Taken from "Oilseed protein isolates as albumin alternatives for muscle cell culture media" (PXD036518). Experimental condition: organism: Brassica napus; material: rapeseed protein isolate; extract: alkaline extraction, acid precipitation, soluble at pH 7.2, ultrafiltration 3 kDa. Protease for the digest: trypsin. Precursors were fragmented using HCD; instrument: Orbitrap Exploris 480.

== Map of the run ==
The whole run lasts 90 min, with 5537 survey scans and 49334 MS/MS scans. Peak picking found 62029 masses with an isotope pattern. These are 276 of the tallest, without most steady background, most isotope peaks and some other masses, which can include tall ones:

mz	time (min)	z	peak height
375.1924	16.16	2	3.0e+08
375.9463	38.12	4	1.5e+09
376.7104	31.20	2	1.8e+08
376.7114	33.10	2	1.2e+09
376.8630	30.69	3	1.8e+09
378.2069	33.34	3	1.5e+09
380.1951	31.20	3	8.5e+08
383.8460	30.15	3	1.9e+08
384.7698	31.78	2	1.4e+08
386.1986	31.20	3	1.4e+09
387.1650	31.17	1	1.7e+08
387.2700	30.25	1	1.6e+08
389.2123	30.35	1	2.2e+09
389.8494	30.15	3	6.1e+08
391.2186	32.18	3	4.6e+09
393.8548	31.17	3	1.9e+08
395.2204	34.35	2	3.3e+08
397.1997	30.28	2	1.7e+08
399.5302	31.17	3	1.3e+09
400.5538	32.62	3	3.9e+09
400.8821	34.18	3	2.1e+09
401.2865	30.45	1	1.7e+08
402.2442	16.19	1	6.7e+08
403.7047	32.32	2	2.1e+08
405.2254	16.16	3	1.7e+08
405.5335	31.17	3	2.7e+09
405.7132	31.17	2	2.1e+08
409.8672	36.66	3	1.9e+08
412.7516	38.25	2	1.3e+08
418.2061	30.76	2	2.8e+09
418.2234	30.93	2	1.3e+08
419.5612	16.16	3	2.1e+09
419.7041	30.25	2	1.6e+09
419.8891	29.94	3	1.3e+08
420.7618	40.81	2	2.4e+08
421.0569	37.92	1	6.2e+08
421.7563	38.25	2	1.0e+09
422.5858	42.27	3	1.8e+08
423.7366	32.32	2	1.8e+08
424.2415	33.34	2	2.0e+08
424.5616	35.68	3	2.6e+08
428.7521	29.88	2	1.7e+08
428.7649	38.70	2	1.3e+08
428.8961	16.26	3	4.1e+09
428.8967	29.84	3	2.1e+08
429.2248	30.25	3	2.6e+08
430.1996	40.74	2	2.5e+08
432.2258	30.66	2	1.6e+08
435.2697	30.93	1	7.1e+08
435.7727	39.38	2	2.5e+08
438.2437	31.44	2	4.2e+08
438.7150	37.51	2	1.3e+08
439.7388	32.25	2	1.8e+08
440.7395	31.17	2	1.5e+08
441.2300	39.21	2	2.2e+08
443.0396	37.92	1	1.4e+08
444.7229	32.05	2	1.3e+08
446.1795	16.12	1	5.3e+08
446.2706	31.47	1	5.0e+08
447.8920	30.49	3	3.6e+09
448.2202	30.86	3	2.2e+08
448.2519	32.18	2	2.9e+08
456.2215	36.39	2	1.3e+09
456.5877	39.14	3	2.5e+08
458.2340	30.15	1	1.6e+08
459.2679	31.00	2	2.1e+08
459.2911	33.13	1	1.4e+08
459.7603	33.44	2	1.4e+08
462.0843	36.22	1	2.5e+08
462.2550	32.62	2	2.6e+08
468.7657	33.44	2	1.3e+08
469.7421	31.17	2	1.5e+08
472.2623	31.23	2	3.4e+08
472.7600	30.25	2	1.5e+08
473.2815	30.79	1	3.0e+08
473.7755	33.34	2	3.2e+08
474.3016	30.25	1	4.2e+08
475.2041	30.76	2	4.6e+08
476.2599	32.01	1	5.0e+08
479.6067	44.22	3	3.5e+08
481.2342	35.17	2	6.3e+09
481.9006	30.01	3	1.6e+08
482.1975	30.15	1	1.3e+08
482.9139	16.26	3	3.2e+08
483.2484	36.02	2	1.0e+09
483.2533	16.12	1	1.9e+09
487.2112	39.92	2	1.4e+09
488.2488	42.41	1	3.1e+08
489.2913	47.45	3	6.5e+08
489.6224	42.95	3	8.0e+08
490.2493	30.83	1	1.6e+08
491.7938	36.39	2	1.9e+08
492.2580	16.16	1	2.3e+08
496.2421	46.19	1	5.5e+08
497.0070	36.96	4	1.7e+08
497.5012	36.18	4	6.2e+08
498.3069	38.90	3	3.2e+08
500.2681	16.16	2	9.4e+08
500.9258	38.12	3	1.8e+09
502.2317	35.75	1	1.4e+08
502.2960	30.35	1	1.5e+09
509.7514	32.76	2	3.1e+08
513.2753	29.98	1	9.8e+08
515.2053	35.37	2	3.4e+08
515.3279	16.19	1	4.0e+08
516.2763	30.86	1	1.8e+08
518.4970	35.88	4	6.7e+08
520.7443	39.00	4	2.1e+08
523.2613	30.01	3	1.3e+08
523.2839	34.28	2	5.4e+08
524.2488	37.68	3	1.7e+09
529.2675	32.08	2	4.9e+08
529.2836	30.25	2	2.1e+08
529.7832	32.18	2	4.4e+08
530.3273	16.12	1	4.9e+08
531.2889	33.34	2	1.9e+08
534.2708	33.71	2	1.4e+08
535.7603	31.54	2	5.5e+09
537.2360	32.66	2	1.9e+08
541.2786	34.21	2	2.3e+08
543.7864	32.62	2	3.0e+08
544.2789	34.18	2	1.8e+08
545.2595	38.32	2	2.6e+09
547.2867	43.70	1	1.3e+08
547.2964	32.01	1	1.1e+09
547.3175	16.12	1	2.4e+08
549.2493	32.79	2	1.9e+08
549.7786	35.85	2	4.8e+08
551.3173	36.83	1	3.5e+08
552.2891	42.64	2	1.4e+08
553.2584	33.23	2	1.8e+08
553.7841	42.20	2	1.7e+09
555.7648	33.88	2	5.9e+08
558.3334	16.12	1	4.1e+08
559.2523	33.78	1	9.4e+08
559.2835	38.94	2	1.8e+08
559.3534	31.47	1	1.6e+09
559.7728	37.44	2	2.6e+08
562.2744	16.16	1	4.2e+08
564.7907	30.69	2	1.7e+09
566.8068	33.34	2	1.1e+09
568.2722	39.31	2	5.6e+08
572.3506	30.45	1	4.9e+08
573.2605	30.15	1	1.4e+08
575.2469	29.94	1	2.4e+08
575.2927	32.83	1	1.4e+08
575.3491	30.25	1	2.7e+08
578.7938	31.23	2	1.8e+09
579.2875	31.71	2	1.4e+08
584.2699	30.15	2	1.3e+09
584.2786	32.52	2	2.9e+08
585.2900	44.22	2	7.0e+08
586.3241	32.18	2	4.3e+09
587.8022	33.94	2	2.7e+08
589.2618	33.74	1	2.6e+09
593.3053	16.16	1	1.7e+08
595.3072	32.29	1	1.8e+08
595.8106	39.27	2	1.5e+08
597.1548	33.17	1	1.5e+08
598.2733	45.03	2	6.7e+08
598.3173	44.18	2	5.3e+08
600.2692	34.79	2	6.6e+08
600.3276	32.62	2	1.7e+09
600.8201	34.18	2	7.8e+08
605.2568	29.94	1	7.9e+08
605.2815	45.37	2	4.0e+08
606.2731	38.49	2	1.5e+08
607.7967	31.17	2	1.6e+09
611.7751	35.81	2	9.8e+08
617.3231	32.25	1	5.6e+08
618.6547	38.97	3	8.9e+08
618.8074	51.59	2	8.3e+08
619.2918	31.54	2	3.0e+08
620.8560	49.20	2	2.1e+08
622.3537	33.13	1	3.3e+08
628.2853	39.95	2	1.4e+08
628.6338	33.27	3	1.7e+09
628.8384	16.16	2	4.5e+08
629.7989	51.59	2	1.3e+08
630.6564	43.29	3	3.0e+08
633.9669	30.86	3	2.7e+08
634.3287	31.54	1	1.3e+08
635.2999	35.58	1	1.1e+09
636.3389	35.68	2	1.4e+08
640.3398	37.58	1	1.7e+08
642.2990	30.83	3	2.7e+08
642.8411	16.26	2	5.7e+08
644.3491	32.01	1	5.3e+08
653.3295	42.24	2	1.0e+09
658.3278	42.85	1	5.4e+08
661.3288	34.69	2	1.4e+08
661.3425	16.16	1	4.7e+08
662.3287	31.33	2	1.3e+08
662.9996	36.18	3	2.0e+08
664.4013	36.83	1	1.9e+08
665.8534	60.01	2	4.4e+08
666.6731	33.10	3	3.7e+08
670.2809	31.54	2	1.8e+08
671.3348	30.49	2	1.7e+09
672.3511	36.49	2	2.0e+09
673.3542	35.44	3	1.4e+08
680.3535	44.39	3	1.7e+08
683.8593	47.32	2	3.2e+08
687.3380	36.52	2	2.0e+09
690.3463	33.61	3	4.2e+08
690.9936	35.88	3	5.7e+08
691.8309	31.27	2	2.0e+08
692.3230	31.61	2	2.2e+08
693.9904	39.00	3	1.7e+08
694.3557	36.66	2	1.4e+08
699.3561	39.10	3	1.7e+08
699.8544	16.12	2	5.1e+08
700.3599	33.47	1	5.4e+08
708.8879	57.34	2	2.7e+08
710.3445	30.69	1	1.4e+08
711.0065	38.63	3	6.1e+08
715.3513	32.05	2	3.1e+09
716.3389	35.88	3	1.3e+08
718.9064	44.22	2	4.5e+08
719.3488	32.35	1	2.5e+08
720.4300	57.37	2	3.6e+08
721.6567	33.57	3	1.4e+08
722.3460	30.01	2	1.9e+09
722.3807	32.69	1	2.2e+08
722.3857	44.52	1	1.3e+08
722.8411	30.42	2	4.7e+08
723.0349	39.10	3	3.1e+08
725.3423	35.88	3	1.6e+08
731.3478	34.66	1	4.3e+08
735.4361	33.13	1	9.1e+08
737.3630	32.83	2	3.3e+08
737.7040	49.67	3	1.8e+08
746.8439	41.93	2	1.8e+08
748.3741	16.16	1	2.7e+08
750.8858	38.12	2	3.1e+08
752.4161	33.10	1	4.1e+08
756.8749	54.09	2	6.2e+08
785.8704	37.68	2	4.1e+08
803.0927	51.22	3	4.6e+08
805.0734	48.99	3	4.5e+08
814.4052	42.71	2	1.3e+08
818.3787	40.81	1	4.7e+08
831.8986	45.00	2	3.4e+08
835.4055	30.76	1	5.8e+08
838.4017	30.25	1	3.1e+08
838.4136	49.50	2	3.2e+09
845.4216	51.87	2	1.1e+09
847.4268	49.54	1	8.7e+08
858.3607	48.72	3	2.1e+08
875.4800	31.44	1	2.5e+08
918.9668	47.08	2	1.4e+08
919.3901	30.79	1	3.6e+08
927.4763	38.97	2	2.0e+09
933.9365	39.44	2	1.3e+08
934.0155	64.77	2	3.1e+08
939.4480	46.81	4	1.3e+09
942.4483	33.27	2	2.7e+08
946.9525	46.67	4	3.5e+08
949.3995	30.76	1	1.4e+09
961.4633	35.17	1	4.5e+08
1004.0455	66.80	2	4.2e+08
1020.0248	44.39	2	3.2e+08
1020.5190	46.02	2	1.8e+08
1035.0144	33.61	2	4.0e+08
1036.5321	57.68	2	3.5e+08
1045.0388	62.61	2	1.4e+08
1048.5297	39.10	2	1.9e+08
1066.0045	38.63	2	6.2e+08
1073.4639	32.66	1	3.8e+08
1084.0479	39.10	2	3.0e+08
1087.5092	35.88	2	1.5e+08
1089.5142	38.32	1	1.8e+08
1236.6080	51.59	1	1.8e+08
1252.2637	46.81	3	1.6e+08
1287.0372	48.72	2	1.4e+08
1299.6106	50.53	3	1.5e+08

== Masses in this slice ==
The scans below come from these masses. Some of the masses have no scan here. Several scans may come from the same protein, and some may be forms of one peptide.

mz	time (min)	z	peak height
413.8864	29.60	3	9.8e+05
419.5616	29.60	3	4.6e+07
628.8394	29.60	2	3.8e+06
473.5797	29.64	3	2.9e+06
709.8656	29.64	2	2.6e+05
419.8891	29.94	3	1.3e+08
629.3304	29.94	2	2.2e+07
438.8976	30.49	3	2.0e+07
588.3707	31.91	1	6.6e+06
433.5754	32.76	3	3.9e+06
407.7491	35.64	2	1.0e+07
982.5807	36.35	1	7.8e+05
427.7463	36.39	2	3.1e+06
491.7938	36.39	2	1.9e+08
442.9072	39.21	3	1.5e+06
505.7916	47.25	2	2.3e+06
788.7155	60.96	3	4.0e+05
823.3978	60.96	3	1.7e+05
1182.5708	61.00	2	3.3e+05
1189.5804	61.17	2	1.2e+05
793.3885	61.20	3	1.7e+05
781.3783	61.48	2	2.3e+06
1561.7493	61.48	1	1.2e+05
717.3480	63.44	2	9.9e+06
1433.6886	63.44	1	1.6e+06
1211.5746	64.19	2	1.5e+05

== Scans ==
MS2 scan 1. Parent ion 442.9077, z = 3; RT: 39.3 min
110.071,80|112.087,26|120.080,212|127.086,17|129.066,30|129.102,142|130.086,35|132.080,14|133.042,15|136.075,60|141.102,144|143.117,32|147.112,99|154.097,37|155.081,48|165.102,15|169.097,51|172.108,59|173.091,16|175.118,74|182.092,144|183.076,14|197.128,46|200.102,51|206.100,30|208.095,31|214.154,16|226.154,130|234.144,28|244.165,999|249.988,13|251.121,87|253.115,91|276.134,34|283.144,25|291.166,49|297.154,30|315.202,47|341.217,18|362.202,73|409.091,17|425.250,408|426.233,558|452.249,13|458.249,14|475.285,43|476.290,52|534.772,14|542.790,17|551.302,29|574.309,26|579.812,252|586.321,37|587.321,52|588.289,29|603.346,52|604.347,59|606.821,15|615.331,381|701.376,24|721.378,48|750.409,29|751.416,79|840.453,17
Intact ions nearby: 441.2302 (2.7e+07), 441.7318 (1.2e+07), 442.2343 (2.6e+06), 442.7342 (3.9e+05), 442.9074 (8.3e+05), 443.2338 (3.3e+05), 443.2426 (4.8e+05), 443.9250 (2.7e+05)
Marked peaks:
y10++	615.331
y9++	579.812
imm F	120.080
a2+	141.102
y1+	175.118
b2+	169.097
y8++	551.302
y4+	588.289
imm R-NH3	112.087
y5+	701.376
y8-NH3++	542.790
y6-NH3+	840.453
imm C(cam)	133.042
y10-NH3++	606.821
internal-GPFR	458.249
Top candidate: PAGPFRIPK[Formyl]C[Carbamidomethyl]R 85%; alternatively none of these 15%
Protein: Napin (NAP1, P17333) (or a close relative)

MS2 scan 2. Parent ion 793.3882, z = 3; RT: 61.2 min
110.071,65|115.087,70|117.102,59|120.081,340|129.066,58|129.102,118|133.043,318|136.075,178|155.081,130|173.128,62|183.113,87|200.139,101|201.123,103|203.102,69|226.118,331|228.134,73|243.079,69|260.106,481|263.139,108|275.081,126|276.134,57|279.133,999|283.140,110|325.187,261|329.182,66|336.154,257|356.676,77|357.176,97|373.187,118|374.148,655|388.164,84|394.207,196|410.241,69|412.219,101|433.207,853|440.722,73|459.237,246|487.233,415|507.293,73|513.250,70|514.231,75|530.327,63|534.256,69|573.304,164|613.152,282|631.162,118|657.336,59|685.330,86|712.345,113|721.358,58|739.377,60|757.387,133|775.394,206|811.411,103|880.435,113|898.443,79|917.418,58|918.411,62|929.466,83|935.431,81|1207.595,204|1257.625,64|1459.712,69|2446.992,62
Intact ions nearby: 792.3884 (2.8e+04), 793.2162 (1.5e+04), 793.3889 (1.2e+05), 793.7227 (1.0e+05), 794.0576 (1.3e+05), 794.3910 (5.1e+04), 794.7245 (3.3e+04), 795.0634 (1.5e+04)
Marked peaks:
y2+	279.133
y4+	433.207
b3+	374.148
b2+	260.106
b4+	487.233
imm F	120.081
internal-PQ	226.118
imm C(cam)	133.043
internal-NIP	325.187
y3+	336.154
a4+	459.237
internal-PFQK[Lactyl]TT	775.394
y10+	1207.595
imm Y	136.075
internal-PFQK[Lactyl]	573.304
internal-PG	155.081
internal-C[Carbamidomethyl]N	275.081
internal-PFQ	373.187
b8-H2O+	880.435
b6+	712.345
internal-SI	201.123
b7+	811.411
internal-NI-CO	200.139
internal-PQVS	412.219
internal-TTPG	357.176
internal-SI-H2O	183.113
internal-PQVSIC[Carbamidomethyl]	685.330
internal-C[Carbamidomethyl]NI	388.164
b8+	898.443
internal-NI	228.134
y5+	534.256
internal-TT	203.102
internal-QK[Lactyl]	329.182
internal-SI-CO	173.128
internal-FQ	276.134
Top candidate: VC[Carbamidomethyl]NIPQVSIC[Carbamidomethyl]PFQK[Lactyl]TTPGPY 70%; alternatively none of these 30%
Protein: a variant or close relative of Napin (NAP1, P17333), if the peptide is right

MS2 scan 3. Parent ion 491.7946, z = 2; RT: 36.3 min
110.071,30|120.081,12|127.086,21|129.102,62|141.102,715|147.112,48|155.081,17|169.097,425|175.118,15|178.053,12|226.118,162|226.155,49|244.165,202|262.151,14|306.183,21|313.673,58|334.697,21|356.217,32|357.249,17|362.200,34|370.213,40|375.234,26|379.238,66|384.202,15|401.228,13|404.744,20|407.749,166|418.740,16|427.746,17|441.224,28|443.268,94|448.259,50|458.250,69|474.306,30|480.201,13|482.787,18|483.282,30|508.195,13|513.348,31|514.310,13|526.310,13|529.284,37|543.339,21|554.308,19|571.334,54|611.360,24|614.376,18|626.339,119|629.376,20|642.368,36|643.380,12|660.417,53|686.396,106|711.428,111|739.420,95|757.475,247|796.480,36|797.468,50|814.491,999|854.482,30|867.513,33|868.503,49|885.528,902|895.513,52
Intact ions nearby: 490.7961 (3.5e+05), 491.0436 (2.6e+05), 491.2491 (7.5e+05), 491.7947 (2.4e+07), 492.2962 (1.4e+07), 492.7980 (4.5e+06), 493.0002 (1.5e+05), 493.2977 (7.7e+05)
Compared with scan 1, this peptide measures about 344.13 Da lighter. Shared peaks include that scan's b2+. Moved by the same mass, divided by the ion's charge: scan 1's y4+ to 244.165 (y2+ here), y5+ to 357.249 (y3+ here), y8++ to 379.238 (y6++ here), y9++ to 407.749 (y7++ here), y10++ to 443.268 (y8++ here).
Marked peaks:
y7+	814.491
y8+	885.528
a2+	141.102
b2+	169.097
y6+	757.475
y2+	244.165
y7++	407.749
b3+	226.118
b6+	626.339
a7+	711.428
b7+	739.420
y8++	443.268
internal-GPFR	458.250
y6++	379.238
y1-H2O+	129.102
b6++	313.673
y5+	660.417
y7-NH3+	797.468
y8-NH3+	868.503
y2-H2O+	226.155
y1+	147.112
b7++	370.213
y4+	513.348
parent-NH3++	483.282
internal-PFRIP	611.360
internal-GP-CO	127.086
parent-H2O++	482.787
y3+	357.249
internal-GP	155.081
b8++	418.740
internal-PFRI	514.310
internal-PFR	401.228
imm F	120.081
Top candidate: PAGPFRIPK 99%
Protein: Napin (NAP1, P17333) (or a close relative)

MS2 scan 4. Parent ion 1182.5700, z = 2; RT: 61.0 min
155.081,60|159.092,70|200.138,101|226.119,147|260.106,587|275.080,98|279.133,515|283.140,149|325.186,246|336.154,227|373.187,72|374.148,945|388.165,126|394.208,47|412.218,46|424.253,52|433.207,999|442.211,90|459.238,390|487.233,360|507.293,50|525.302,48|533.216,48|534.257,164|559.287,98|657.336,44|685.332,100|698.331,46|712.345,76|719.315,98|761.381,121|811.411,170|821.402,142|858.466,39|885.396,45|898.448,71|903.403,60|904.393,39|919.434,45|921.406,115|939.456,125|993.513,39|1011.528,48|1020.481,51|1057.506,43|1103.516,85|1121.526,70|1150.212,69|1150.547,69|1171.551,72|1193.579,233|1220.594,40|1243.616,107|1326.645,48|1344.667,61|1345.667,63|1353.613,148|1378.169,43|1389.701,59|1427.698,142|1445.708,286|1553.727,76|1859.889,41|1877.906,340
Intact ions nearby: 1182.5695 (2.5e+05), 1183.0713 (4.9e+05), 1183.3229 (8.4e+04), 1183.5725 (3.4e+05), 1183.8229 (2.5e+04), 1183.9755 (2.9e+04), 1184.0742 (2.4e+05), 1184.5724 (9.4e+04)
Marked peaks:
y4+	433.207
b3+	374.148
b2+	260.106
y2+	279.133
a4+	459.238
b4+	487.233
y16+	1877.906
internal-NIP	325.186
y10+	1193.579
y3+	336.154
b7+	811.411
y5+	534.257
y11+	1353.613
internal-PQ	226.119
y7+	821.402
internal-C[Carbamidomethyl]NI	388.165
y16++	939.456
internal-PFQK[Carboxymethyl]TT	761.381
internal-PQVSIC[Carbamidomethyl]	685.332
internal-PFQK[Carboxymethyl]	559.287
internal-C[Carbamidomethyl]N	275.080
b6+	712.345
y13+	1553.727
b10+	1171.551
internal-PFQ	373.187
b8+	898.448
internal-PG	155.081
internal-C[Carbamidomethyl]PFQ	533.216
b9+	1011.528
internal-PQVSI	525.302
internal-PQVS	412.218
y16-H2O+	1859.889
b9-H2O+	993.513
Top candidate: VC[Carbamidomethyl]NIPQVSIC[Carbamidomethyl]PFQK[Carboxymethyl]TTPGPY 75%; alternatively none of these 25%
Protein: a variant or close relative of Napin (NAP1, P17333), if the peptide is right

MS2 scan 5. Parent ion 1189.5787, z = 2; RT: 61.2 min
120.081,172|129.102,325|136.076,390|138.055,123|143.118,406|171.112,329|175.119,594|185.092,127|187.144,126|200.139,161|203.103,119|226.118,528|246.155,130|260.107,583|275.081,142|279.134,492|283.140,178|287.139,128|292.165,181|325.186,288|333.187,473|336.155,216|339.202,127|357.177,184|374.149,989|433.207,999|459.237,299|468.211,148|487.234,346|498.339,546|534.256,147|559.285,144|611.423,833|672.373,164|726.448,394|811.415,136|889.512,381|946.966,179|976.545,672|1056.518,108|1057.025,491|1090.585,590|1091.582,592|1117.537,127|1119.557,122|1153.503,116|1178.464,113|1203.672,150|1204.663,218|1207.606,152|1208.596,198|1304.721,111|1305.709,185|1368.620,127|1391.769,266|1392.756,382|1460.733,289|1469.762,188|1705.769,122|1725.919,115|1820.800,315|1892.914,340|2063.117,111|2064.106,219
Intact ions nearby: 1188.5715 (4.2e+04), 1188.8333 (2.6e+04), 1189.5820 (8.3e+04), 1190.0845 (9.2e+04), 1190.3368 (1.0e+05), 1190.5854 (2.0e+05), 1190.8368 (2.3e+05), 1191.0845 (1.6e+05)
Marked peaks:
y4+	433.207
b3+	374.149
b2+	260.107
y2+	279.134
imm Y	136.076
b4+	487.234
a4+	459.237
internal-NIP	325.186
y3+	336.155
internal-TTPG	357.177
imm F	120.081
y10+	1207.606
y5+	534.256
b7+	811.415
internal-IPQ	339.202
Top candidate: VC[Carbamidomethyl]NIPQVSIC[Carbamidomethyl]PFQK[Lactyl]TTPGPY 40%; alternatively none of these 60%
Protein: a variant or close relative of Napin (NAP1, P17333), if the peptide is right

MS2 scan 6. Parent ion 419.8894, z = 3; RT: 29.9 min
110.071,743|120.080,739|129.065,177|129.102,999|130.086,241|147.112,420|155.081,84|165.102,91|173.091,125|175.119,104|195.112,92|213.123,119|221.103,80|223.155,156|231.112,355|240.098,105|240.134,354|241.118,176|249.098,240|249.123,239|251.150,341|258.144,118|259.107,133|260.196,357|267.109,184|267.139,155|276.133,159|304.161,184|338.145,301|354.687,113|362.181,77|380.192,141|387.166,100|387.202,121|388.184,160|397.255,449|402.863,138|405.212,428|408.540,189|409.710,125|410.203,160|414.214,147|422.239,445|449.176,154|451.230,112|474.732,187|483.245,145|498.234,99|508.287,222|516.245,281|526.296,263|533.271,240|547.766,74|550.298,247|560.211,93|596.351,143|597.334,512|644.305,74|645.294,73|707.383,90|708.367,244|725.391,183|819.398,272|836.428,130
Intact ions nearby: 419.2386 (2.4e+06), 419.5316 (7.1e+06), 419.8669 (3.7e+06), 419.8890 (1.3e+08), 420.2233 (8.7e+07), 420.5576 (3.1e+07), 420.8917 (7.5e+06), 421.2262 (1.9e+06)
Marked peaks:
y1-H2O+	129.102
imm H	110.071
imm F	120.080
y5+	597.334
y3+	397.255
b3+	405.212
y1+	147.112
y2+	260.196
b2-H2O+	240.134
internal-HL	251.150
internal-AQ[Deamidated]H	338.145
b4-NH3+	516.245
y4+	526.296
y6-NH3+	708.367
y1-NH3+	130.086
b4+	533.271
y4-H2O+	508.287
internal-Q[Deamidated]H	267.109
y6+	725.391
b2-NH3+	241.118
b3-NH3+	388.184
internal-FQ	276.133
internal-HL-CO	223.155
b4++	267.139
parent-NH3+++	414.214
internal-Q[Deamidated]HL	380.192
y7-NH3+	836.428
b3-H2O+	387.202
b2+	258.144
y6-NH3++	354.687
internal-AQ[Deamidated]HL	451.230
b5-NH3+	644.305
b9-NH3++	547.766
Top candidate: KEFQQAQ[Deamidated]HLK 98%
Protein: Napin (NAP1, P17333) (or a close relative)

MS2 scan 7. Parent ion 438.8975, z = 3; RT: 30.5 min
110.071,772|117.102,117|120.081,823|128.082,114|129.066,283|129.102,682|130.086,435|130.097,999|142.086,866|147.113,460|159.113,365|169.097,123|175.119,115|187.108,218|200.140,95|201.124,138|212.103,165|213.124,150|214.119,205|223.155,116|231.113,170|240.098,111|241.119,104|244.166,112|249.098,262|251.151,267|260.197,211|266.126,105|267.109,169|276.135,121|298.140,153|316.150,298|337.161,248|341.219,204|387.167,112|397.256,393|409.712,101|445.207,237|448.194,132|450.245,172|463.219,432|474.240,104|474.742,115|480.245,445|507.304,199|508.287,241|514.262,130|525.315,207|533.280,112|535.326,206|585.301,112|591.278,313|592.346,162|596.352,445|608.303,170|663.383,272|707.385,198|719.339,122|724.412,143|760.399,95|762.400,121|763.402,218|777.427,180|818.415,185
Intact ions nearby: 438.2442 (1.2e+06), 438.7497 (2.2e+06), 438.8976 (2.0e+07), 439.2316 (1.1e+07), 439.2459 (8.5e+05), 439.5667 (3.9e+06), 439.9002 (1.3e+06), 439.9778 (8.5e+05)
Against scan 6, the neutral mass is about 57.02 Da heavier. Recurring here: that scan's y1+, y2+ and y3+.
Marked peaks:
imm F	120.081
imm H	110.071
y1-H2O+	129.102
y1+	147.113
y5+	596.352
y1-NH3+	130.086
b3+	463.219
y3+	397.256
a1+	159.113
b4+	591.278
b2+	316.150
internal-AQH	337.161
y4-NH3+	508.287
b3-H2O+	445.207
y2+	260.197
y4+	525.315
y4-H2O+	507.304
y6-NH3+	707.385
internal-AQHL	450.245
b2-H2O+	298.140
y6+	724.412
b5+	719.339
Top candidate: K[Carboxymethyl]EFQQAQHLK 70%; alternatively none of these 30%
Protein: Napin (NAP1, P17333) (or a close relative), if the peptide is right

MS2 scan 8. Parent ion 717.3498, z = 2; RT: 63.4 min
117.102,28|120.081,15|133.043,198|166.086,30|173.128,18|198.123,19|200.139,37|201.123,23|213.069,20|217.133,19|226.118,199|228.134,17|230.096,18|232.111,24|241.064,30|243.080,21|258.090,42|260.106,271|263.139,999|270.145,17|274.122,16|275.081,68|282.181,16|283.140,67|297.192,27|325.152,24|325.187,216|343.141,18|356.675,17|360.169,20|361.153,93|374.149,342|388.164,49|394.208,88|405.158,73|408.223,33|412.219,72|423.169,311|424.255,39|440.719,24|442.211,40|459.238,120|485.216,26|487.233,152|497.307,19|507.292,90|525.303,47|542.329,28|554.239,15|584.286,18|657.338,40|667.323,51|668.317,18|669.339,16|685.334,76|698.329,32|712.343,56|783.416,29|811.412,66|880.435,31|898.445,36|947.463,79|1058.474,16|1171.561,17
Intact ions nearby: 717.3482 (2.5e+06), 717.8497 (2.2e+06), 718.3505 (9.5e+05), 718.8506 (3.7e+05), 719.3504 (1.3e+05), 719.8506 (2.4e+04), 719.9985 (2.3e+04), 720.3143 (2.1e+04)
Marked peaks:
y2+	263.139
b3+	374.149
y3+	423.169
b2+	260.106
internal-NIP	325.187
internal-PQ	226.118
imm C(cam)	133.043
b4+	487.233
a4+	459.238
internal-SIC[Carbamidomethyl]	361.153
y8+	947.463
internal-PQVSIC[Carbamidomethyl]	685.334
y3-H2O+	405.158
internal-PQVS	412.219
internal-C[Carbamidomethyl]N	275.081
b7+	811.412
b6+	712.343
internal-C[Carbamidomethyl]NI	388.164
internal-PQVSI	525.303
internal-C[Carbamidomethyl]P	258.090
internal-NI-CO	200.139
b8+	898.445
b8-H2O+	880.435
y1+	166.086
a7+	783.416
internal-C[Carbamidomethyl]NIP	485.216
a2+	232.111
internal-SI	201.123
internal-PQ-CO	198.123
b5+	584.286
internal-SIC[Carbamidomethyl]-H2O	343.141
internal-C[Carbamidomethyl]P-CO	230.096
internal-SI-CO	173.128
internal-NI	228.134
b10+	1171.561
internal-IC[Carbamidomethyl]	274.122
imm F	120.081
Top candidate: VC[Carbamidomethyl]NIPQVSIC[Carbamidomethyl]PF 99%
Protein: a variant or close relative of Napin (NAP1, P17333)

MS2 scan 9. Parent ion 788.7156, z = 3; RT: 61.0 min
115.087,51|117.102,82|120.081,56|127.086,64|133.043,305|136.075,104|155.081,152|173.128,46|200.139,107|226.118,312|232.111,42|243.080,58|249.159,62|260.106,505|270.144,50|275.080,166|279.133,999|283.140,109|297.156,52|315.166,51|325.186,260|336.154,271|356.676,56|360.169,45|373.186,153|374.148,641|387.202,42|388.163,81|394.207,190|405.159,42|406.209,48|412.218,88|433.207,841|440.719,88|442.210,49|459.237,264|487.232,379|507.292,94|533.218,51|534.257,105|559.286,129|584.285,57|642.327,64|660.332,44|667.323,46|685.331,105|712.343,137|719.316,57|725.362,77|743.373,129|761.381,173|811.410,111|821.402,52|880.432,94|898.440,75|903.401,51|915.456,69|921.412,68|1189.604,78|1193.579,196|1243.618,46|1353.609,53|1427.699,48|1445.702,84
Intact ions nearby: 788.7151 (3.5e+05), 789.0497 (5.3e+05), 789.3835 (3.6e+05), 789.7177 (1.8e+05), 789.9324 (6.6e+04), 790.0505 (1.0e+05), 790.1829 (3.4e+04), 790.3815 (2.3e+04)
Against scan 8, this peptide measures about 930.44 Da heavier. Shared peaks include that scan's b2+, b3+, b4+, b5+, b6+, b7+ and b8+. Moved by the same mass: scan 8's y2+ to 1193.579 (y10+ here), y3+ to 1353.609 (y11+ here).
Marked peaks:
y2+	279.133
y4+	433.207
b3+	374.148
b2+	260.106
b4+	487.232
internal-PQ	226.118
imm C(cam)	133.043
y3+	336.154
a4+	459.237
internal-NIP	325.186
y10+	1193.579
internal-PFQK[Carboxymethyl]TT	761.381
internal-C[Carbamidomethyl]N	275.080
internal-PFQ	373.186
internal-PG	155.081
b6+	712.343
internal-PFQK[Carboxymethyl]	559.286
b7+	811.410
y5+	534.257
internal-PQVSIC[Carbamidomethyl]	685.331
imm Y	136.075
b8-H2O+	880.432
internal-PQVS	412.218
internal-C[Carbamidomethyl]NI	388.163
b8+	898.440
internal-PG-CO	127.086
b5+	584.285
imm F	120.081
y11+	1353.609
y7+	821.402
internal-QK[Carboxymethyl]	315.166
internal-C[Carbamidomethyl]PFQ	533.218
internal-PFQK[Carboxymethyl]T	660.332
a2+	232.111
internal-C[Carbamidomethyl]PF	405.159
Top candidate: VC[Carbamidomethyl]NIPQVSIC[Carbamidomethyl]PFQK[Carboxymethyl]TTPGPY 75%; alternatively none of these 25%
Protein: a variant or close relative of Napin (NAP1, P17333), if the peptide is right

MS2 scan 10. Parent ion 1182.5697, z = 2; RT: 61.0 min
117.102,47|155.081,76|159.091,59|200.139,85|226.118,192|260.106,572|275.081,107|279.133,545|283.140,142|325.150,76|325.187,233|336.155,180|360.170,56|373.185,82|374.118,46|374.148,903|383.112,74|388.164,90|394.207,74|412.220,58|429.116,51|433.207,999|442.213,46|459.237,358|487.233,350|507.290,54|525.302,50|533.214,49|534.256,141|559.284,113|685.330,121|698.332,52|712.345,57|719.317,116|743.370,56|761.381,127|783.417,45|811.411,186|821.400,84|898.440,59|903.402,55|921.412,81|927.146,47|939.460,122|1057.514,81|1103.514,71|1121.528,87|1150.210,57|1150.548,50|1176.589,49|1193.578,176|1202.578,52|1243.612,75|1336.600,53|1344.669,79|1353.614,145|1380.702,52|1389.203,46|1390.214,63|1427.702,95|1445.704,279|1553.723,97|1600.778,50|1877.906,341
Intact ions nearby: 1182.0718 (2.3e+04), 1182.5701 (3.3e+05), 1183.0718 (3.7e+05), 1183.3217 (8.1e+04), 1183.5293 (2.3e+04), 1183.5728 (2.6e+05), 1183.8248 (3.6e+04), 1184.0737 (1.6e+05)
Compared with scan 8, the neutral mass is about 930.44 Da heavier. Recurring here: scan 8's b2+, b3+, b4+, b6+, b7+ and b8+. Shifted by that mass: scan 8's y2+ to 1193.578 (y10+ here), y3+ to 1353.614 (y11+ here), y8+ to 1877.906 (y16+ here).
Marked peaks:
y4+	433.207
b3+	374.148
b2+	260.106
y2+	279.133
a4+	459.237
b4+	487.233
y16+	1877.906
internal-NIP	325.187
internal-PQ	226.118
b7+	811.411
y3+	336.155
y10+	1193.578
y11+	1353.614
y5+	534.256
internal-PFQK[Carboxymethyl]TT	761.381
y16++	939.460
internal-PQVSIC[Carbamidomethyl]	685.330
internal-PFQK[Carboxymethyl]	559.284
internal-C[Carbamidomethyl]N	275.081
y13+	1553.723
internal-C[Carbamidomethyl]NI	388.164
y7+	821.400
internal-PFQ	373.185
internal-PG	155.081
b8+	898.440
internal-PQVS	412.220
b6+	712.345
internal-PQVSI	525.302
internal-C[Carbamidomethyl]PFQ	533.214
a7+	783.417
Top candidate: VC[Carbamidomethyl]NIPQVSIC[Carbamidomethyl]PFQK[Carboxymethyl]TTPGPY 75%; alternatively none of these 25%
Protein: a variant or close relative of Napin (NAP1, P17333), if the peptide is right

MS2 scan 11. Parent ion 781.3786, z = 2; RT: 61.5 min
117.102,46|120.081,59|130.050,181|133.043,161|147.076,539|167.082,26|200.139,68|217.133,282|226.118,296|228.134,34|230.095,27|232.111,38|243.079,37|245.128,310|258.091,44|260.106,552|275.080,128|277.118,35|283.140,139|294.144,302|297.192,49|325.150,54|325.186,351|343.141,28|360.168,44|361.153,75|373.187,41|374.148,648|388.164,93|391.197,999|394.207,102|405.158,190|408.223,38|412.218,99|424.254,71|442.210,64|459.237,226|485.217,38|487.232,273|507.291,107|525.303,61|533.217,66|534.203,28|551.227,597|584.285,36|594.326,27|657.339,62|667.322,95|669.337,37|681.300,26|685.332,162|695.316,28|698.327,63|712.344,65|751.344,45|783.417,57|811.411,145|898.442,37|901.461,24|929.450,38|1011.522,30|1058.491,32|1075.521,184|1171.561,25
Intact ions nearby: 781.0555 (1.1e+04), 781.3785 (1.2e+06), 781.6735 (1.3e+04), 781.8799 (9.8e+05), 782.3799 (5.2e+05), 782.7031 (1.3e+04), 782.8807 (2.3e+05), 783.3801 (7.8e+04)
Relative to scan 8, the neutral mass is about 128.06 Da heavier. Recurring here: scan 8's b2+, b3+, b4+, b5+, b6+, b7+, b8+ and b10+. Shifted by that mass: that scan's y1+ to 294.144 (y2+ here), y2+ to 391.197 (y3+ here), y3+ to 551.227 (y4+ here), y8+ to 1075.521 (y9+ here).
Marked peaks:
y3+	391.197
b3+	374.148
y4+	551.227
b2+	260.106
y1+	147.076
internal-NIP	325.186
internal-PF	245.128
y2+	294.144
internal-PQ	226.118
internal-PF-CO	217.133
b4+	487.232
a4+	459.237
internal-C[Carbamidomethyl]PF	405.158
y9+	1075.521
y1-NH3+	130.050
internal-PQVSIC[Carbamidomethyl]	685.332
imm C(cam)	133.043
b7+	811.411
internal-C[Carbamidomethyl]N	275.080
internal-PQVS	412.218
internal-C[Carbamidomethyl]NI	388.164
internal-SIC[Carbamidomethyl]	361.153
internal-NI-CO	200.139
y4-H2O+	533.217
b6+	712.344
internal-PQVSI	525.303
imm F	120.081
a7+	783.417
y6+	751.344
internal-C[Carbamidomethyl]P	258.091
y3-H2O+	373.187
internal-C[Carbamidomethyl]NIP	485.217
a2+	232.111
b8+	898.442
b5+	584.285
y2-NH3+	277.118
internal-NI	228.134
y9-NH3+	1058.491
b9+	1011.522
internal-SIC[Carbamidomethyl]-H2O	343.141
b6-NH3+	695.316
y4-NH3+	534.203
internal-C[Carbamidomethyl]P-CO	230.095
b10+	1171.561
Top candidate: VC[Carbamidomethyl]NIPQVSIC[Carbamidomethyl]PFQ 99%
Protein: a variant or close relative of Napin (NAP1, P17333)

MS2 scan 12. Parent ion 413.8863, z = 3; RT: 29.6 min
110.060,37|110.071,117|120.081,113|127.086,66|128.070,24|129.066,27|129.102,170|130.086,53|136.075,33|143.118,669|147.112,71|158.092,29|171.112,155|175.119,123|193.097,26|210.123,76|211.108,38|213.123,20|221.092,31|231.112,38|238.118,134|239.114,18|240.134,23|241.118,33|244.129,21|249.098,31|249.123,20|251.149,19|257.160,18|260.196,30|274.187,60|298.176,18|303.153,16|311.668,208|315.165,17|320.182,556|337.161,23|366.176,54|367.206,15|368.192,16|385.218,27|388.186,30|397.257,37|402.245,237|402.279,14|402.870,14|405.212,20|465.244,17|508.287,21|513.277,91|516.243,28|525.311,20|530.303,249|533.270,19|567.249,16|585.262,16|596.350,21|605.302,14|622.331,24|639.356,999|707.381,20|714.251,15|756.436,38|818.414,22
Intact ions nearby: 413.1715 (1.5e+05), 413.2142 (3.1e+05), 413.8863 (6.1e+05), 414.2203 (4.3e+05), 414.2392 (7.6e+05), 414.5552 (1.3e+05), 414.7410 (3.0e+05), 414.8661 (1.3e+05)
Marked peaks:
y1-H2O+	129.102
imm H	110.071
imm F	120.081
y1+	147.112
y1-NH3+	130.086
y3+	397.257
b2-NH3+	241.118
y2+	260.196
b3-NH3+	388.186
b4-NH3+	516.243
b2-H2O+	240.134
y7-NH3+	818.414
y5+	596.350
y4-NH3+	508.287
y6+	707.381
b3+	405.212
y4+	525.311
b4+	533.270
Top candidate: KEFQQ[Ammonia-loss]AQHLK 35%; alternatively none of these 65%
Protein: Napin (NAP1, P17333) (or a close relative), if the peptide is right

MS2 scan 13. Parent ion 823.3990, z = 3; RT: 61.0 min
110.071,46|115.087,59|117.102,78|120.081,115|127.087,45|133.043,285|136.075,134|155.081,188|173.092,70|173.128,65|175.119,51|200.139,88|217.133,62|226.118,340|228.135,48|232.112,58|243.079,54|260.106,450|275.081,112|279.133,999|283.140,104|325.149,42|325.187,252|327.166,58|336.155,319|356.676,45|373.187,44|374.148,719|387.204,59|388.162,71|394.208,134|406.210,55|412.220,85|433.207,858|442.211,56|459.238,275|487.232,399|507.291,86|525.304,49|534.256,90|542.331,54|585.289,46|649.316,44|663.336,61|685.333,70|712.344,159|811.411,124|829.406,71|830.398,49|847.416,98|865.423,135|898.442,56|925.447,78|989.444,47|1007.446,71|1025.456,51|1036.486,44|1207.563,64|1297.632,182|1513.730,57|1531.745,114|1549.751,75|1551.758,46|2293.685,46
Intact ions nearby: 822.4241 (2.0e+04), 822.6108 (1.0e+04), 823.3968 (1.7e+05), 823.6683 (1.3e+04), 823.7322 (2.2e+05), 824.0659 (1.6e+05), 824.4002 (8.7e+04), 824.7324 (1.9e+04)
Against scan 11, the neutral mass is about 906.43 Da heavier. The peaks in common include scan 11's b2+, b3+, b4+, b6+, b7+ and b8+. Shifted by that mass: scan 11's y3+ to 1297.632 (y10+ here).
Marked peaks:
y2+	279.133
y4+	433.207
b3+	374.148
b2+	260.106
b4+	487.232
internal-PQ	226.118
y3+	336.155
imm C(cam)	133.043
a4+	459.238
internal-NIP	325.187
internal-PG	155.081
y10+	1297.632
b6+	712.344
internal-PFQK[Hex]TT	865.423
imm Y	136.075
b7+	811.411
imm F	120.081
internal-C[Carbamidomethyl]N	275.081
y5+	534.256
internal-NI-CO	200.139
internal-PQVS	412.220
y7+	925.447
internal-C[Carbamidomethyl]NI	388.162
internal-PQVSIC[Carbamidomethyl]	685.333
internal-PFQK[Hex]	663.336
a2+	232.112
b8+	898.442
internal-PQVSI	525.304
internal-NI	228.135
internal-PG-CO	127.087
y8-NH3+	1036.486
internal-PFQ	373.187
y10++	649.316
Top candidate: VC[Carbamidomethyl]NIPQVSIC[Carbamidomethyl]PFQK[Hex]TTPGPY 75%; alternatively none of these 25%
Protein: a variant or close relative of Napin (NAP1, P17333), if the peptide is right

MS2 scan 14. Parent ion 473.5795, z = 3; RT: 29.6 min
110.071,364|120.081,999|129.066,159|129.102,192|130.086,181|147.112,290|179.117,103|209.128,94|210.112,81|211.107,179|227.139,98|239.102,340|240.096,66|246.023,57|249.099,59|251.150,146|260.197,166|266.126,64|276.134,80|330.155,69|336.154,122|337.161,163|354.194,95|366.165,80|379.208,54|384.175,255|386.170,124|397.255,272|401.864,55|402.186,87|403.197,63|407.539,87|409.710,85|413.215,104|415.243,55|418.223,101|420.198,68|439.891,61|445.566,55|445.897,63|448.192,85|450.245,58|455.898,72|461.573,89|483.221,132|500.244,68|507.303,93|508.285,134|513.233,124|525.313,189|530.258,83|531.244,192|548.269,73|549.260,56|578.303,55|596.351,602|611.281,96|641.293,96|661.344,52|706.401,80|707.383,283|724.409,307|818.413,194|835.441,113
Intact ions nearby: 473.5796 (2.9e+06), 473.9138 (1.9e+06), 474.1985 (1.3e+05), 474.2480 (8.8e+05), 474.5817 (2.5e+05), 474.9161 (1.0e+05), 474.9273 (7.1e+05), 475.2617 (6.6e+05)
Relative to scan 6, the neutral mass is about 161.07 Da heavier. Shared peaks include that scan's y1+, y2+ and y3+.
Marked peaks:
imm F	120.081
y5+	596.351
imm H	110.071
y6+	724.409
y1+	147.112
y6-NH3+	707.383
y3+	397.255
y1-H2O+	129.102
y4+	525.313
y1-NH3+	130.086
y2+	260.197
internal-AQH	337.161
internal-HL	251.150
y4-NH3+	508.285
y7-NH3+	835.441
y7-NH3++	418.223
y6-NH3++	354.194
y4-H2O+	507.303
b2-H2O+	402.186
internal-FQ	276.134
b2+	420.198
internal-QH	266.126
internal-AQHL	450.245
b3-H2O+	549.260
internal-QHL	379.208
Top candidate: K[Hex]EFQQAQHLK 90%
Protein: Napin (NAP1, P17333) (or a close relative)

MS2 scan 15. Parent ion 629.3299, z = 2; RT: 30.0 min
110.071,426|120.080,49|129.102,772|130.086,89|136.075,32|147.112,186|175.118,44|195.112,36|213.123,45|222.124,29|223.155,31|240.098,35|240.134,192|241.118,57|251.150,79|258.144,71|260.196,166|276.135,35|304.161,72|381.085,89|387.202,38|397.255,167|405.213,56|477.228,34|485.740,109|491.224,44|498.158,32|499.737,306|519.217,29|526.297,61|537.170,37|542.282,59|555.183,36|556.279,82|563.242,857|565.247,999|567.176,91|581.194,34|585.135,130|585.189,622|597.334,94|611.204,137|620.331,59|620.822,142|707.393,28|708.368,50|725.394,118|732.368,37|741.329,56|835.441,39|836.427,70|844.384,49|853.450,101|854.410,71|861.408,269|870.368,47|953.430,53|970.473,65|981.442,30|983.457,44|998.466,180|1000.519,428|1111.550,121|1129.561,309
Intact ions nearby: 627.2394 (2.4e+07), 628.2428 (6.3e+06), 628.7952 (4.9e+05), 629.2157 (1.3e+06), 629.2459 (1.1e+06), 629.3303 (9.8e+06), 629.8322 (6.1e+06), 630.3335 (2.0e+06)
The same neutral mass as scan 6, at another charge and at about the same time. The peaks in common include scan 6's b2+, b3+, y1+, y2+, y3+, y4+, y5+ and y6+.
Marked peaks:
y1-H2O+	129.102
y8+	1000.519
imm H	110.071
y9+	1129.561
b8++	499.737
b7+	861.408
b2-H2O+	240.134
y1+	147.112
b8+	998.466
y3+	397.255
y2+	260.196
parent-NH3++	620.822
b9+	1111.550
y6+	725.394
y7+	853.450
y5+	597.334
y1-NH3+	130.086
b9++	556.279
internal-HL	251.150
b2+	258.144
y7-NH3+	836.427
a8+	970.473
y4+	526.297
parent-H2O++	620.331
b2-NH3+	241.118
b3+	405.213
y6-NH3+	708.368
imm F	120.080
b7-NH3+	844.384
b8-NH3++	491.224
b3-H2O+	387.202
b6+	732.368
internal-FQ	276.135
internal-HL-CO	223.155
b8-NH3+	981.442
Top candidate: KEFQQAQ[Deamidated]HLK 99%
Protein: Napin (NAP1, P17333) (or a close relative)

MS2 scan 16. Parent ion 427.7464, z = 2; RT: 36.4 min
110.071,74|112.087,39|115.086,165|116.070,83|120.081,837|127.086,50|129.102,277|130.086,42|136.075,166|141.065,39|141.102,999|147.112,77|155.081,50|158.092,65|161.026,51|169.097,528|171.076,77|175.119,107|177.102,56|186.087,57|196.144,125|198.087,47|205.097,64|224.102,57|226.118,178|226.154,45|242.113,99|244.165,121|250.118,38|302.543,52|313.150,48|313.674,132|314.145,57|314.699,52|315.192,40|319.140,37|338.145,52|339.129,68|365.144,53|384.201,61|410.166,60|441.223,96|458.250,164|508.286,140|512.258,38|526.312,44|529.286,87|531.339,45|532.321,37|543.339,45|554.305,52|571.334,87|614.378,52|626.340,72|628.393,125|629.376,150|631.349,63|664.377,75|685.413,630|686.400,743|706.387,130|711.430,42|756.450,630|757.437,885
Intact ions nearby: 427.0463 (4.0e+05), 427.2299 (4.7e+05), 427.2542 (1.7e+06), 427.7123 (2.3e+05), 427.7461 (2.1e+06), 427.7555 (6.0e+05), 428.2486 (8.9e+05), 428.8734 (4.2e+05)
Compared with scan 3, this peptide measures about 128.10 Da lighter. The two peak together, so the shorter may have broken off the longer in the ion source. The peaks in common include that scan's b2+, b3+, b6+ and b6++. Shifted by that mass, divided by the ion's charge: scan 3's y2+ to 116.070 (y1+ here), y5+ to 532.321 (y4+ here), y6+ to 629.376 (y5+ here), y6++ to 315.192 (y5++ here), y7+ to 686.400 (y6+ here).
Marked peaks:
a2+	141.102
y7+	757.437
imm F	120.081
y6+	686.400
b2+	169.097
b3+	226.118
internal-GPFR	458.250
y5+	629.376
b6++	313.674
y1+	116.070
b6+	626.340
internal-GP-CO	127.086
internal-GP	155.081
y5++	315.192
imm R-NH3	112.087
y4+	532.321
Top candidate: PAGPFRIP 99%
Protein: Napin (NAP1, P17333) (or a close relative)

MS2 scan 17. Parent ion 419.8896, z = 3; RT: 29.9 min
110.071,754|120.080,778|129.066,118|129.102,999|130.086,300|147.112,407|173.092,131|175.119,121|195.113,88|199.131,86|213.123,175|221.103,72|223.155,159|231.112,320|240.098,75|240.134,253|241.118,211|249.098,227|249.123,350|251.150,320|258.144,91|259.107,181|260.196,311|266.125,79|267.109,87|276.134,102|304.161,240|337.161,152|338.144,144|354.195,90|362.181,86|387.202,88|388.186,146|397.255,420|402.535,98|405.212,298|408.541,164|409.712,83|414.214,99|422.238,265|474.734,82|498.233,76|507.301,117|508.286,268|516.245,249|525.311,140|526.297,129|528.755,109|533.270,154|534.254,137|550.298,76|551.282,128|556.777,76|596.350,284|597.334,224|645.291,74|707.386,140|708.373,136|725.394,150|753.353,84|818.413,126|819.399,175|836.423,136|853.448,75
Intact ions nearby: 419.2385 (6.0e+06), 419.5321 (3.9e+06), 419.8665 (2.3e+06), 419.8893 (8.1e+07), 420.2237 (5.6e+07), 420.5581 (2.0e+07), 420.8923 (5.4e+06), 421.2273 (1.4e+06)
Same precursor as scan 6 and at about the same time. A modification may sit on another residue here, which would move the fragments between the two sites. Recurring here: that scan's b2+, b3+, b4+, y1+, y2+, y3+ and y6+.
Marked peaks:
y1-H2O+	129.102
imm F	120.080
imm H	110.071
y3+	397.255
y1+	147.112
internal-HL	251.150
y2+	260.196
y1-NH3+	130.086
b3+	405.212
y5+	596.350
y4-NH3+	508.286
b2-H2O+	240.134
b4-NH3+	516.245
b2-NH3+	241.118
internal-HL-CO	223.155
b4+	533.270
internal-AQH	337.161
y6+	725.394
b3-NH3+	388.186
y4+	525.311
y6-NH3+	708.373
y7-NH3+	836.423
y4-H2O+	507.301
internal-FQ	276.134
parent-NH3+++	414.214
b2+	258.144
b3-H2O+	387.202
y3++	199.131
internal-QH	266.125
y9-NH3++	556.777
y7+	853.448
b5-NH3+	645.291
Top candidate: KEFQQ[Deamidated]AQHLK 85%; alternatively KEFQQAQ[Deamidated]HLK 10%
These differ only in where the modification sits.
Protein: Napin (NAP1, P17333) (or a close relative)

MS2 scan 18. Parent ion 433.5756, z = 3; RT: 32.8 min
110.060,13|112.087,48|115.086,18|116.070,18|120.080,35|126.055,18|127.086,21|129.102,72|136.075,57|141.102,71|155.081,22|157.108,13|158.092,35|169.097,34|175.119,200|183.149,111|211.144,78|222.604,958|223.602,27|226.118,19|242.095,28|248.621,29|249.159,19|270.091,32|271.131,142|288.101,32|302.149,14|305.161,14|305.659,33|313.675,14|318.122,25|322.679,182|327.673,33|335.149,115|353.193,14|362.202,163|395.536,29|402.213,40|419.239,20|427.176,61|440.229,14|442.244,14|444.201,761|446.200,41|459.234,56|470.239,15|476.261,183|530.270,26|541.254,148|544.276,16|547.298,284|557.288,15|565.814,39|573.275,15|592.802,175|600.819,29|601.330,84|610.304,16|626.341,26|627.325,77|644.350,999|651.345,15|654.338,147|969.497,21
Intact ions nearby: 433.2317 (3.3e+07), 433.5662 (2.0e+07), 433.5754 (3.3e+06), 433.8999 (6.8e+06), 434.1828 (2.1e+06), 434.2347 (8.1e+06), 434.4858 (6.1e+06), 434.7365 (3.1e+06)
Compared with scan 1, this peptide measures about 28.00 Da lighter. The peaks in common include scan 1's b2+ and y1+. Moved by the same mass, divided by the ion's charge: scan 1's y9++ to 565.814, y10++ to 601.330.
Marked peaks:
y1+	175.119
y2+	335.149
y10++	601.330
a2+	141.102
imm R-NH3	112.087
y9++	565.814
imm F	120.080
y1-NH3+	158.092
b2+	169.097
b6+	626.341
y2-NH3+	318.122
b3+	226.118
b5+	470.239
a5+	442.244
b4-H2O+	305.161
b6++	313.675
y1-H2O+	157.108
Top candidate: PAGPFRIPKC[Carbamidomethyl]R 90%
Protein: Napin (NAP1, P17333) (or a close relative)

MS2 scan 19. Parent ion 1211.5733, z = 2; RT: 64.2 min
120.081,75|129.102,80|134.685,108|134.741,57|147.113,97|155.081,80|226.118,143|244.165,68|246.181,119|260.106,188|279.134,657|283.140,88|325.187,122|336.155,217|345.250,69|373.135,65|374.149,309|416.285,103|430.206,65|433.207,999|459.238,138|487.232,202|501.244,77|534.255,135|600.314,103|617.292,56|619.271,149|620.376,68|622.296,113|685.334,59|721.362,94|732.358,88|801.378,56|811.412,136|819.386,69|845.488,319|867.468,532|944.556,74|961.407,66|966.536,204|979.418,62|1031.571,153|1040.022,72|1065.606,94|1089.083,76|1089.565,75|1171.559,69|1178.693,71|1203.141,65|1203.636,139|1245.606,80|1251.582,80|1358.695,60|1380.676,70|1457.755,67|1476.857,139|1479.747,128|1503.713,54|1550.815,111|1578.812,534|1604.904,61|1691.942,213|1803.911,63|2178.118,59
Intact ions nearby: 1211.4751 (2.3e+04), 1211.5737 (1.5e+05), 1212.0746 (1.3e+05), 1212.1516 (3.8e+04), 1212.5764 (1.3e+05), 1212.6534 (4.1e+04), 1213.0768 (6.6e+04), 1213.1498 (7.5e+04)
Marked peaks:
b3+	374.149
b4+	487.232
b2+	260.106
a4+	459.238
b7+	811.412
imm F	120.081
b10+	1171.559
b14-NH3++	819.386
Top candidate: VC[Carbamidomethyl]NIPQVSIC[Carbamidomethyl]PFQ[Ammonia-loss]KTMP[Oxidation]GPSY 15%; alternatively VC[Carbamidomethyl]NIPQVSIC[Carbamidomethyl]PFQ[Ammonia-loss]KTM[Oxidation]PGPSY 15%; alternatively none of these 70%
These differ only in where the modification sits.
Protein: a variant or close relative of Napin (NAP1, P17333), if the peptide is right

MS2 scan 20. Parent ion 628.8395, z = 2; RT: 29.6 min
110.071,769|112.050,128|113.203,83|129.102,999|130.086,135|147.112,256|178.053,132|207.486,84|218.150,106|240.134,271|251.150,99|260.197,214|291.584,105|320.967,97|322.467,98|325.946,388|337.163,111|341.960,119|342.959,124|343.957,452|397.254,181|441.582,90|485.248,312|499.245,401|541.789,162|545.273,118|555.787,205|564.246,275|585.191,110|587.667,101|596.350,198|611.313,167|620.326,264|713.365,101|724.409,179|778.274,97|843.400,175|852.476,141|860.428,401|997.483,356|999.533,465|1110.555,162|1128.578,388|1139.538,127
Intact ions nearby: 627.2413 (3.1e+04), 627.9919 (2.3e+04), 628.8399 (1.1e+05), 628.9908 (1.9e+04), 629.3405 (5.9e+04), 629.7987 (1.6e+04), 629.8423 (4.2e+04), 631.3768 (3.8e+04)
Against scan 15, this peptide measures about 0.98 Da lighter. The peaks in common include that scan's y1+, y2+ and y3+. Shifted by that mass, divided by the ion's charge: that scan's b7+ to 860.428, b8+ to 997.483, b8++ to 499.245, b9++ to 555.787, y5+ to 596.350.
Marked peaks:
y1-H2O+	129.102
imm H	110.071
y8+	999.533
b8++	499.245
b7+	860.428
y9+	1128.578
b8+	997.483
b2-H2O+	240.134
parent-NH3++	620.326
y1+	147.112
y2+	260.197
b9++	555.787
y5+	596.350
y3+	397.254
y6+	724.409
b7-NH3+	843.400
y1-NH3+	130.086
internal-AQH	337.163
internal-HL	251.150
Top candidate: KEFQQAQHLK 99%
Protein: Napin (NAP1, P17333) (or a close relative)

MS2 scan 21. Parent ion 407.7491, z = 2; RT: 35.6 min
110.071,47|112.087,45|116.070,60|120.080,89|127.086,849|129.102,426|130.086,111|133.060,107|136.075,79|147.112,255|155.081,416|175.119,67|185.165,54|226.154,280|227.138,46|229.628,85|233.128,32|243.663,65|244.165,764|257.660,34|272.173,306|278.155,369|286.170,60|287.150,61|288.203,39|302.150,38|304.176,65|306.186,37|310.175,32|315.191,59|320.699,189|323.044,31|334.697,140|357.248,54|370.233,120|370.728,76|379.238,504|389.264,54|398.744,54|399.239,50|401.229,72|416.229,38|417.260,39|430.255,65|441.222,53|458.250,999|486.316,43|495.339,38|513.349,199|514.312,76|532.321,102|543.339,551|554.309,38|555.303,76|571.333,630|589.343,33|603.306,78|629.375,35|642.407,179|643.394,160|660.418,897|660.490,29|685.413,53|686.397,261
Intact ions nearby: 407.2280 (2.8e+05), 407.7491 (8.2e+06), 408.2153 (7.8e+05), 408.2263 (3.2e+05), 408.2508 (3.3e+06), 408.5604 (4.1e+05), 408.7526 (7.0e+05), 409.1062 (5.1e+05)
Against scan 3, the neutral mass is about 168.09 Da lighter. Shared peaks include that scan's y1+, y2+, y3+, y4+, y5+ and y6++. Moved by the same mass, divided by the ion's charge: that scan's b6+ to 458.250 (b4+ here), b6++ to 229.628 (b4++ here), b7+ to 571.333 (b5+ here), b7++ to 286.170 (b5++ here), b8++ to 334.697 (b6++ here).
Marked peaks:
b4+	458.250
y5+	660.418
a2+	127.086
y2+	244.165
b5+	571.333
a5+	543.339
y6++	379.238
y1-H2O+	129.102
b2+	155.081
y2-H2O+	226.154
y1+	147.112
y4+	513.349
y5-NH3+	643.394
b6++	334.697
y1-NH3+	130.086
imm F	120.080
b4++	229.628
y6-NH3++	370.728
internal-PFRI	514.312
internal-PFR	401.229
a4+	430.255
internal-FR	304.176
b5++	286.170
parent-H2O++	398.744
y3+	357.248
b4-NH3+	441.222
parent-NH3++	399.239
y2-NH3+	227.138
imm R-NH3	112.087
internal-FRI	417.260
b3+	302.150
y4-H2O+	495.339
b5-NH3+	554.309
Top candidate: GPFRIPK 99%
Protein: Napin (NAP1, P17333) (or a close relative)

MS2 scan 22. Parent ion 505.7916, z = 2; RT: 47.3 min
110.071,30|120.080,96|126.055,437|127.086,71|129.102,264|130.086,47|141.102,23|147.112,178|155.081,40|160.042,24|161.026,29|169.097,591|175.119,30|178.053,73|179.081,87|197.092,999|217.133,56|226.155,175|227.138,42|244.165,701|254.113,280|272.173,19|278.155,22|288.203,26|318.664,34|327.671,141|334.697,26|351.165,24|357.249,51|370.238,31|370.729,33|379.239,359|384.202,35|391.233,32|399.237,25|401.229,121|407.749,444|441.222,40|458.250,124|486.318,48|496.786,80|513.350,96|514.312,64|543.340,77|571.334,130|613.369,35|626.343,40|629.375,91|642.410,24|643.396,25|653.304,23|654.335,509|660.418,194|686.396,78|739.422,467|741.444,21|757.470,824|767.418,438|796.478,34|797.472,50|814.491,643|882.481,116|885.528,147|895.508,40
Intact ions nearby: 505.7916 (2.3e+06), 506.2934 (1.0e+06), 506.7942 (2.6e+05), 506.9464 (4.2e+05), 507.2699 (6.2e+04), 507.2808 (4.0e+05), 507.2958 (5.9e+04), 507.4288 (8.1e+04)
Relative to scan 3, the neutral mass is about 27.99 Da heavier. Shared peaks include that scan's y3+, y4+, y5+, y6+, y6++, y7+, y7++ and y8+. Moved by the same mass, divided by the ion's charge: that scan's b2+ to 197.092, b3+ to 254.113, b6+ to 654.335, b6++ to 327.671, b7+ to 767.418.
Marked peaks:
b2+	197.092
y6+	757.470
y2+	244.165
y7+	814.491
a2+	169.097
b6+	654.335
a7+	739.422
y7++	407.749
b7+	767.418
b1+	126.055
y6++	379.239
b3+	254.113
y1-H2O+	129.102
y5+	660.418
y1+	147.112
y2-H2O+	226.155
y8+	885.528
b6++	327.671
internal-GPFR	458.250
internal-PFR	401.229
y4+	513.350
imm F	120.080
b2-H2O+	179.081
parent-H2O++	496.786
internal-GP-CO	127.086
internal-PFRI	514.312
y3+	357.249
y7-NH3+	797.472
y1-NH3+	130.086
y2-NH3+	227.138
a6+	626.343
internal-GP	155.081
b6-H2O++	318.664
y6-NH3++	370.729
y5-NH3+	643.396
y7-NH3++	399.237
b4+	351.165
Top candidate: [Formyl]-PAGPFRIPK 85%; alternatively none of these 15%
Protein: Napin (NAP1, P17333) (or a close relative)

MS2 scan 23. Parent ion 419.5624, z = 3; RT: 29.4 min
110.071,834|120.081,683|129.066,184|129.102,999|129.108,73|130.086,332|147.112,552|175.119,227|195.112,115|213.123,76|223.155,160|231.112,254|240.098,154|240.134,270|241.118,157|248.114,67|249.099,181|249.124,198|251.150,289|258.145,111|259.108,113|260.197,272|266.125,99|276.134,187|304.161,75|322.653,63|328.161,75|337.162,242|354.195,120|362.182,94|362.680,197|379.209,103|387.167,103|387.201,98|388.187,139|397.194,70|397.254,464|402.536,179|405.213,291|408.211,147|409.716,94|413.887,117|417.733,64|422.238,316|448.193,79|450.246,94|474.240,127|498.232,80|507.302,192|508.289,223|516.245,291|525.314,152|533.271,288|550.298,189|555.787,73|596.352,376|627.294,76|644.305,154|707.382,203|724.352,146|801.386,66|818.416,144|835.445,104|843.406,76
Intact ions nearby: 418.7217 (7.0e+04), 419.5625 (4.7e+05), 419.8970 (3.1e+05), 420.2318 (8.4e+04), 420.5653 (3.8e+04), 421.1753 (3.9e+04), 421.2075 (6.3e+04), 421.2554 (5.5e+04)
The same neutral mass as scan 20, at another charge and at about the same time. The peaks in common include scan 20's b9++, y1+, y2+, y3+ and y5+.
Marked peaks:
y1-H2O+	129.102
imm H	110.071
imm F	120.081
y1+	147.112
y3+	397.254
y5+	596.352
y1-NH3+	130.086
b3+	405.213
b4-NH3+	516.245
internal-HL	251.150
b4+	533.271
y2+	260.197
b2-H2O+	240.134
internal-AQH	337.162
y4-NH3+	508.289
y6-NH3+	707.382
y4-H2O+	507.302
internal-FQ	276.134
internal-HL-CO	223.155
b2-NH3+	241.118
b5-NH3+	644.305
y4+	525.314
b3-NH3+	388.187
y6-NH3++	354.195
parent-NH3+++	413.887
b2+	258.145
y7-NH3+	835.445
internal-QHL	379.209
internal-QH	266.125
b3-H2O+	387.201
internal-AQHL	450.246
b7-NH3+	843.406
internal-QQA	328.161
b9++	555.787
b5-NH3++	322.653
Top candidate: KEFQQAQHLK 99%
Protein: Napin (NAP1, P17333) (or a close relative)

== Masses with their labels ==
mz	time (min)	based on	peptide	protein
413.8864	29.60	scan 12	KEFQQ[Ammonia-loss]AQHLK (only a guess)	NAP1 (or a close relative), if the peptide is right
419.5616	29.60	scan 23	KEFQQAQHLK	NAP1 (or a close relative)
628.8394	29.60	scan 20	KEFQQAQHLK	NAP1 (or a close relative)
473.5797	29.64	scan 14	K[Hex]EFQQAQHLK	NAP1 (or a close relative)
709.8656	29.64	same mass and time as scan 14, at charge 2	K[Hex]EFQQAQHLK	NAP1 (or a close relative)
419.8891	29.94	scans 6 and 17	KEFQQAQ[Deamidated]HLK	NAP1 (or a close relative)
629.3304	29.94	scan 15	KEFQQAQ[Deamidated]HLK	NAP1 (or a close relative)
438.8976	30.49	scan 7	K[Carboxymethyl]EFQQAQHLK (uncertain)	NAP1 (or a close relative), if the peptide is right
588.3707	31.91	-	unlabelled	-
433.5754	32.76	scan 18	PAGPFRIPKC[Carbamidomethyl]R	NAP1 (or a close relative)
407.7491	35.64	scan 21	GPFRIPK	NAP1 (or a close relative)
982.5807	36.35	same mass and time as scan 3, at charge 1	PAGPFRIPK	NAP1 (or a close relative)
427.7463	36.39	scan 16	PAGPFRIP	NAP1 (or a close relative)
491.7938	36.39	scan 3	PAGPFRIPK	NAP1 (or a close relative)
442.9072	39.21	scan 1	PAGPFRIPK[Formyl]C[Carbamidomethyl]R	NAP1 (or a close relative)
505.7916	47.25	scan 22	[Formyl]-PAGPFRIPK	NAP1 (or a close relative)
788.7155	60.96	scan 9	VC[Carbamidomethyl]NIPQVSIC[Carbamidomethyl]PFQK[Carboxymethyl]TTPGPY (uncertain)	a variant or close relative of NAP1, if the peptide is right
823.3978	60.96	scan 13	VC[Carbamidomethyl]NIPQVSIC[Carbamidomethyl]PFQK[Hex]TTPGPY (uncertain)	a variant or close relative of NAP1, if the peptide is right
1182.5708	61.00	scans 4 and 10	VC[Carbamidomethyl]NIPQVSIC[Carbamidomethyl]PFQK[Carboxymethyl]TTPGPY (uncertain)	a variant or close relative of NAP1, if the peptide is right
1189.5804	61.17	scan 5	VC[Carbamidomethyl]NIPQVSIC[Carbamidomethyl]PFQK[Lactyl]TTPGPY (only a guess)	a variant or close relative of NAP1, if the peptide is right
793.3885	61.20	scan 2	VC[Carbamidomethyl]NIPQVSIC[Carbamidomethyl]PFQK[Lactyl]TTPGPY (uncertain)	a variant or close relative of NAP1, if the peptide is right
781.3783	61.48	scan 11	VC[Carbamidomethyl]NIPQVSIC[Carbamidomethyl]PFQ	a variant or close relative of NAP1
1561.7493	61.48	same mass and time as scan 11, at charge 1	VC[Carbamidomethyl]NIPQVSIC[Carbamidomethyl]PFQ	a variant or close relative of NAP1
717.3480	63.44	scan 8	VC[Carbamidomethyl]NIPQVSIC[Carbamidomethyl]PF	a variant or close relative of NAP1
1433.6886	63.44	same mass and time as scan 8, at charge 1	VC[Carbamidomethyl]NIPQVSIC[Carbamidomethyl]PF	a variant or close relative of NAP1
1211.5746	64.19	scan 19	VC[Carbamidomethyl]NIPQVSIC[Carbamidomethyl]PFQ[Ammonia-loss]KTMP[Oxidation]GPSY (only a guess)	a variant or close relative of NAP1, if the peptide is right

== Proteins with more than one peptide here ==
- Scans 1, 3, 6, 8, 11, 14, 15, 16, 17, 18, 20, 21, 22 and 23: 7 peptides of Napin (NAP1, P17333) or of its close relatives. Scans 2, 4, 5, 7, 9, 10, 12, 13 and 19 may belong here too.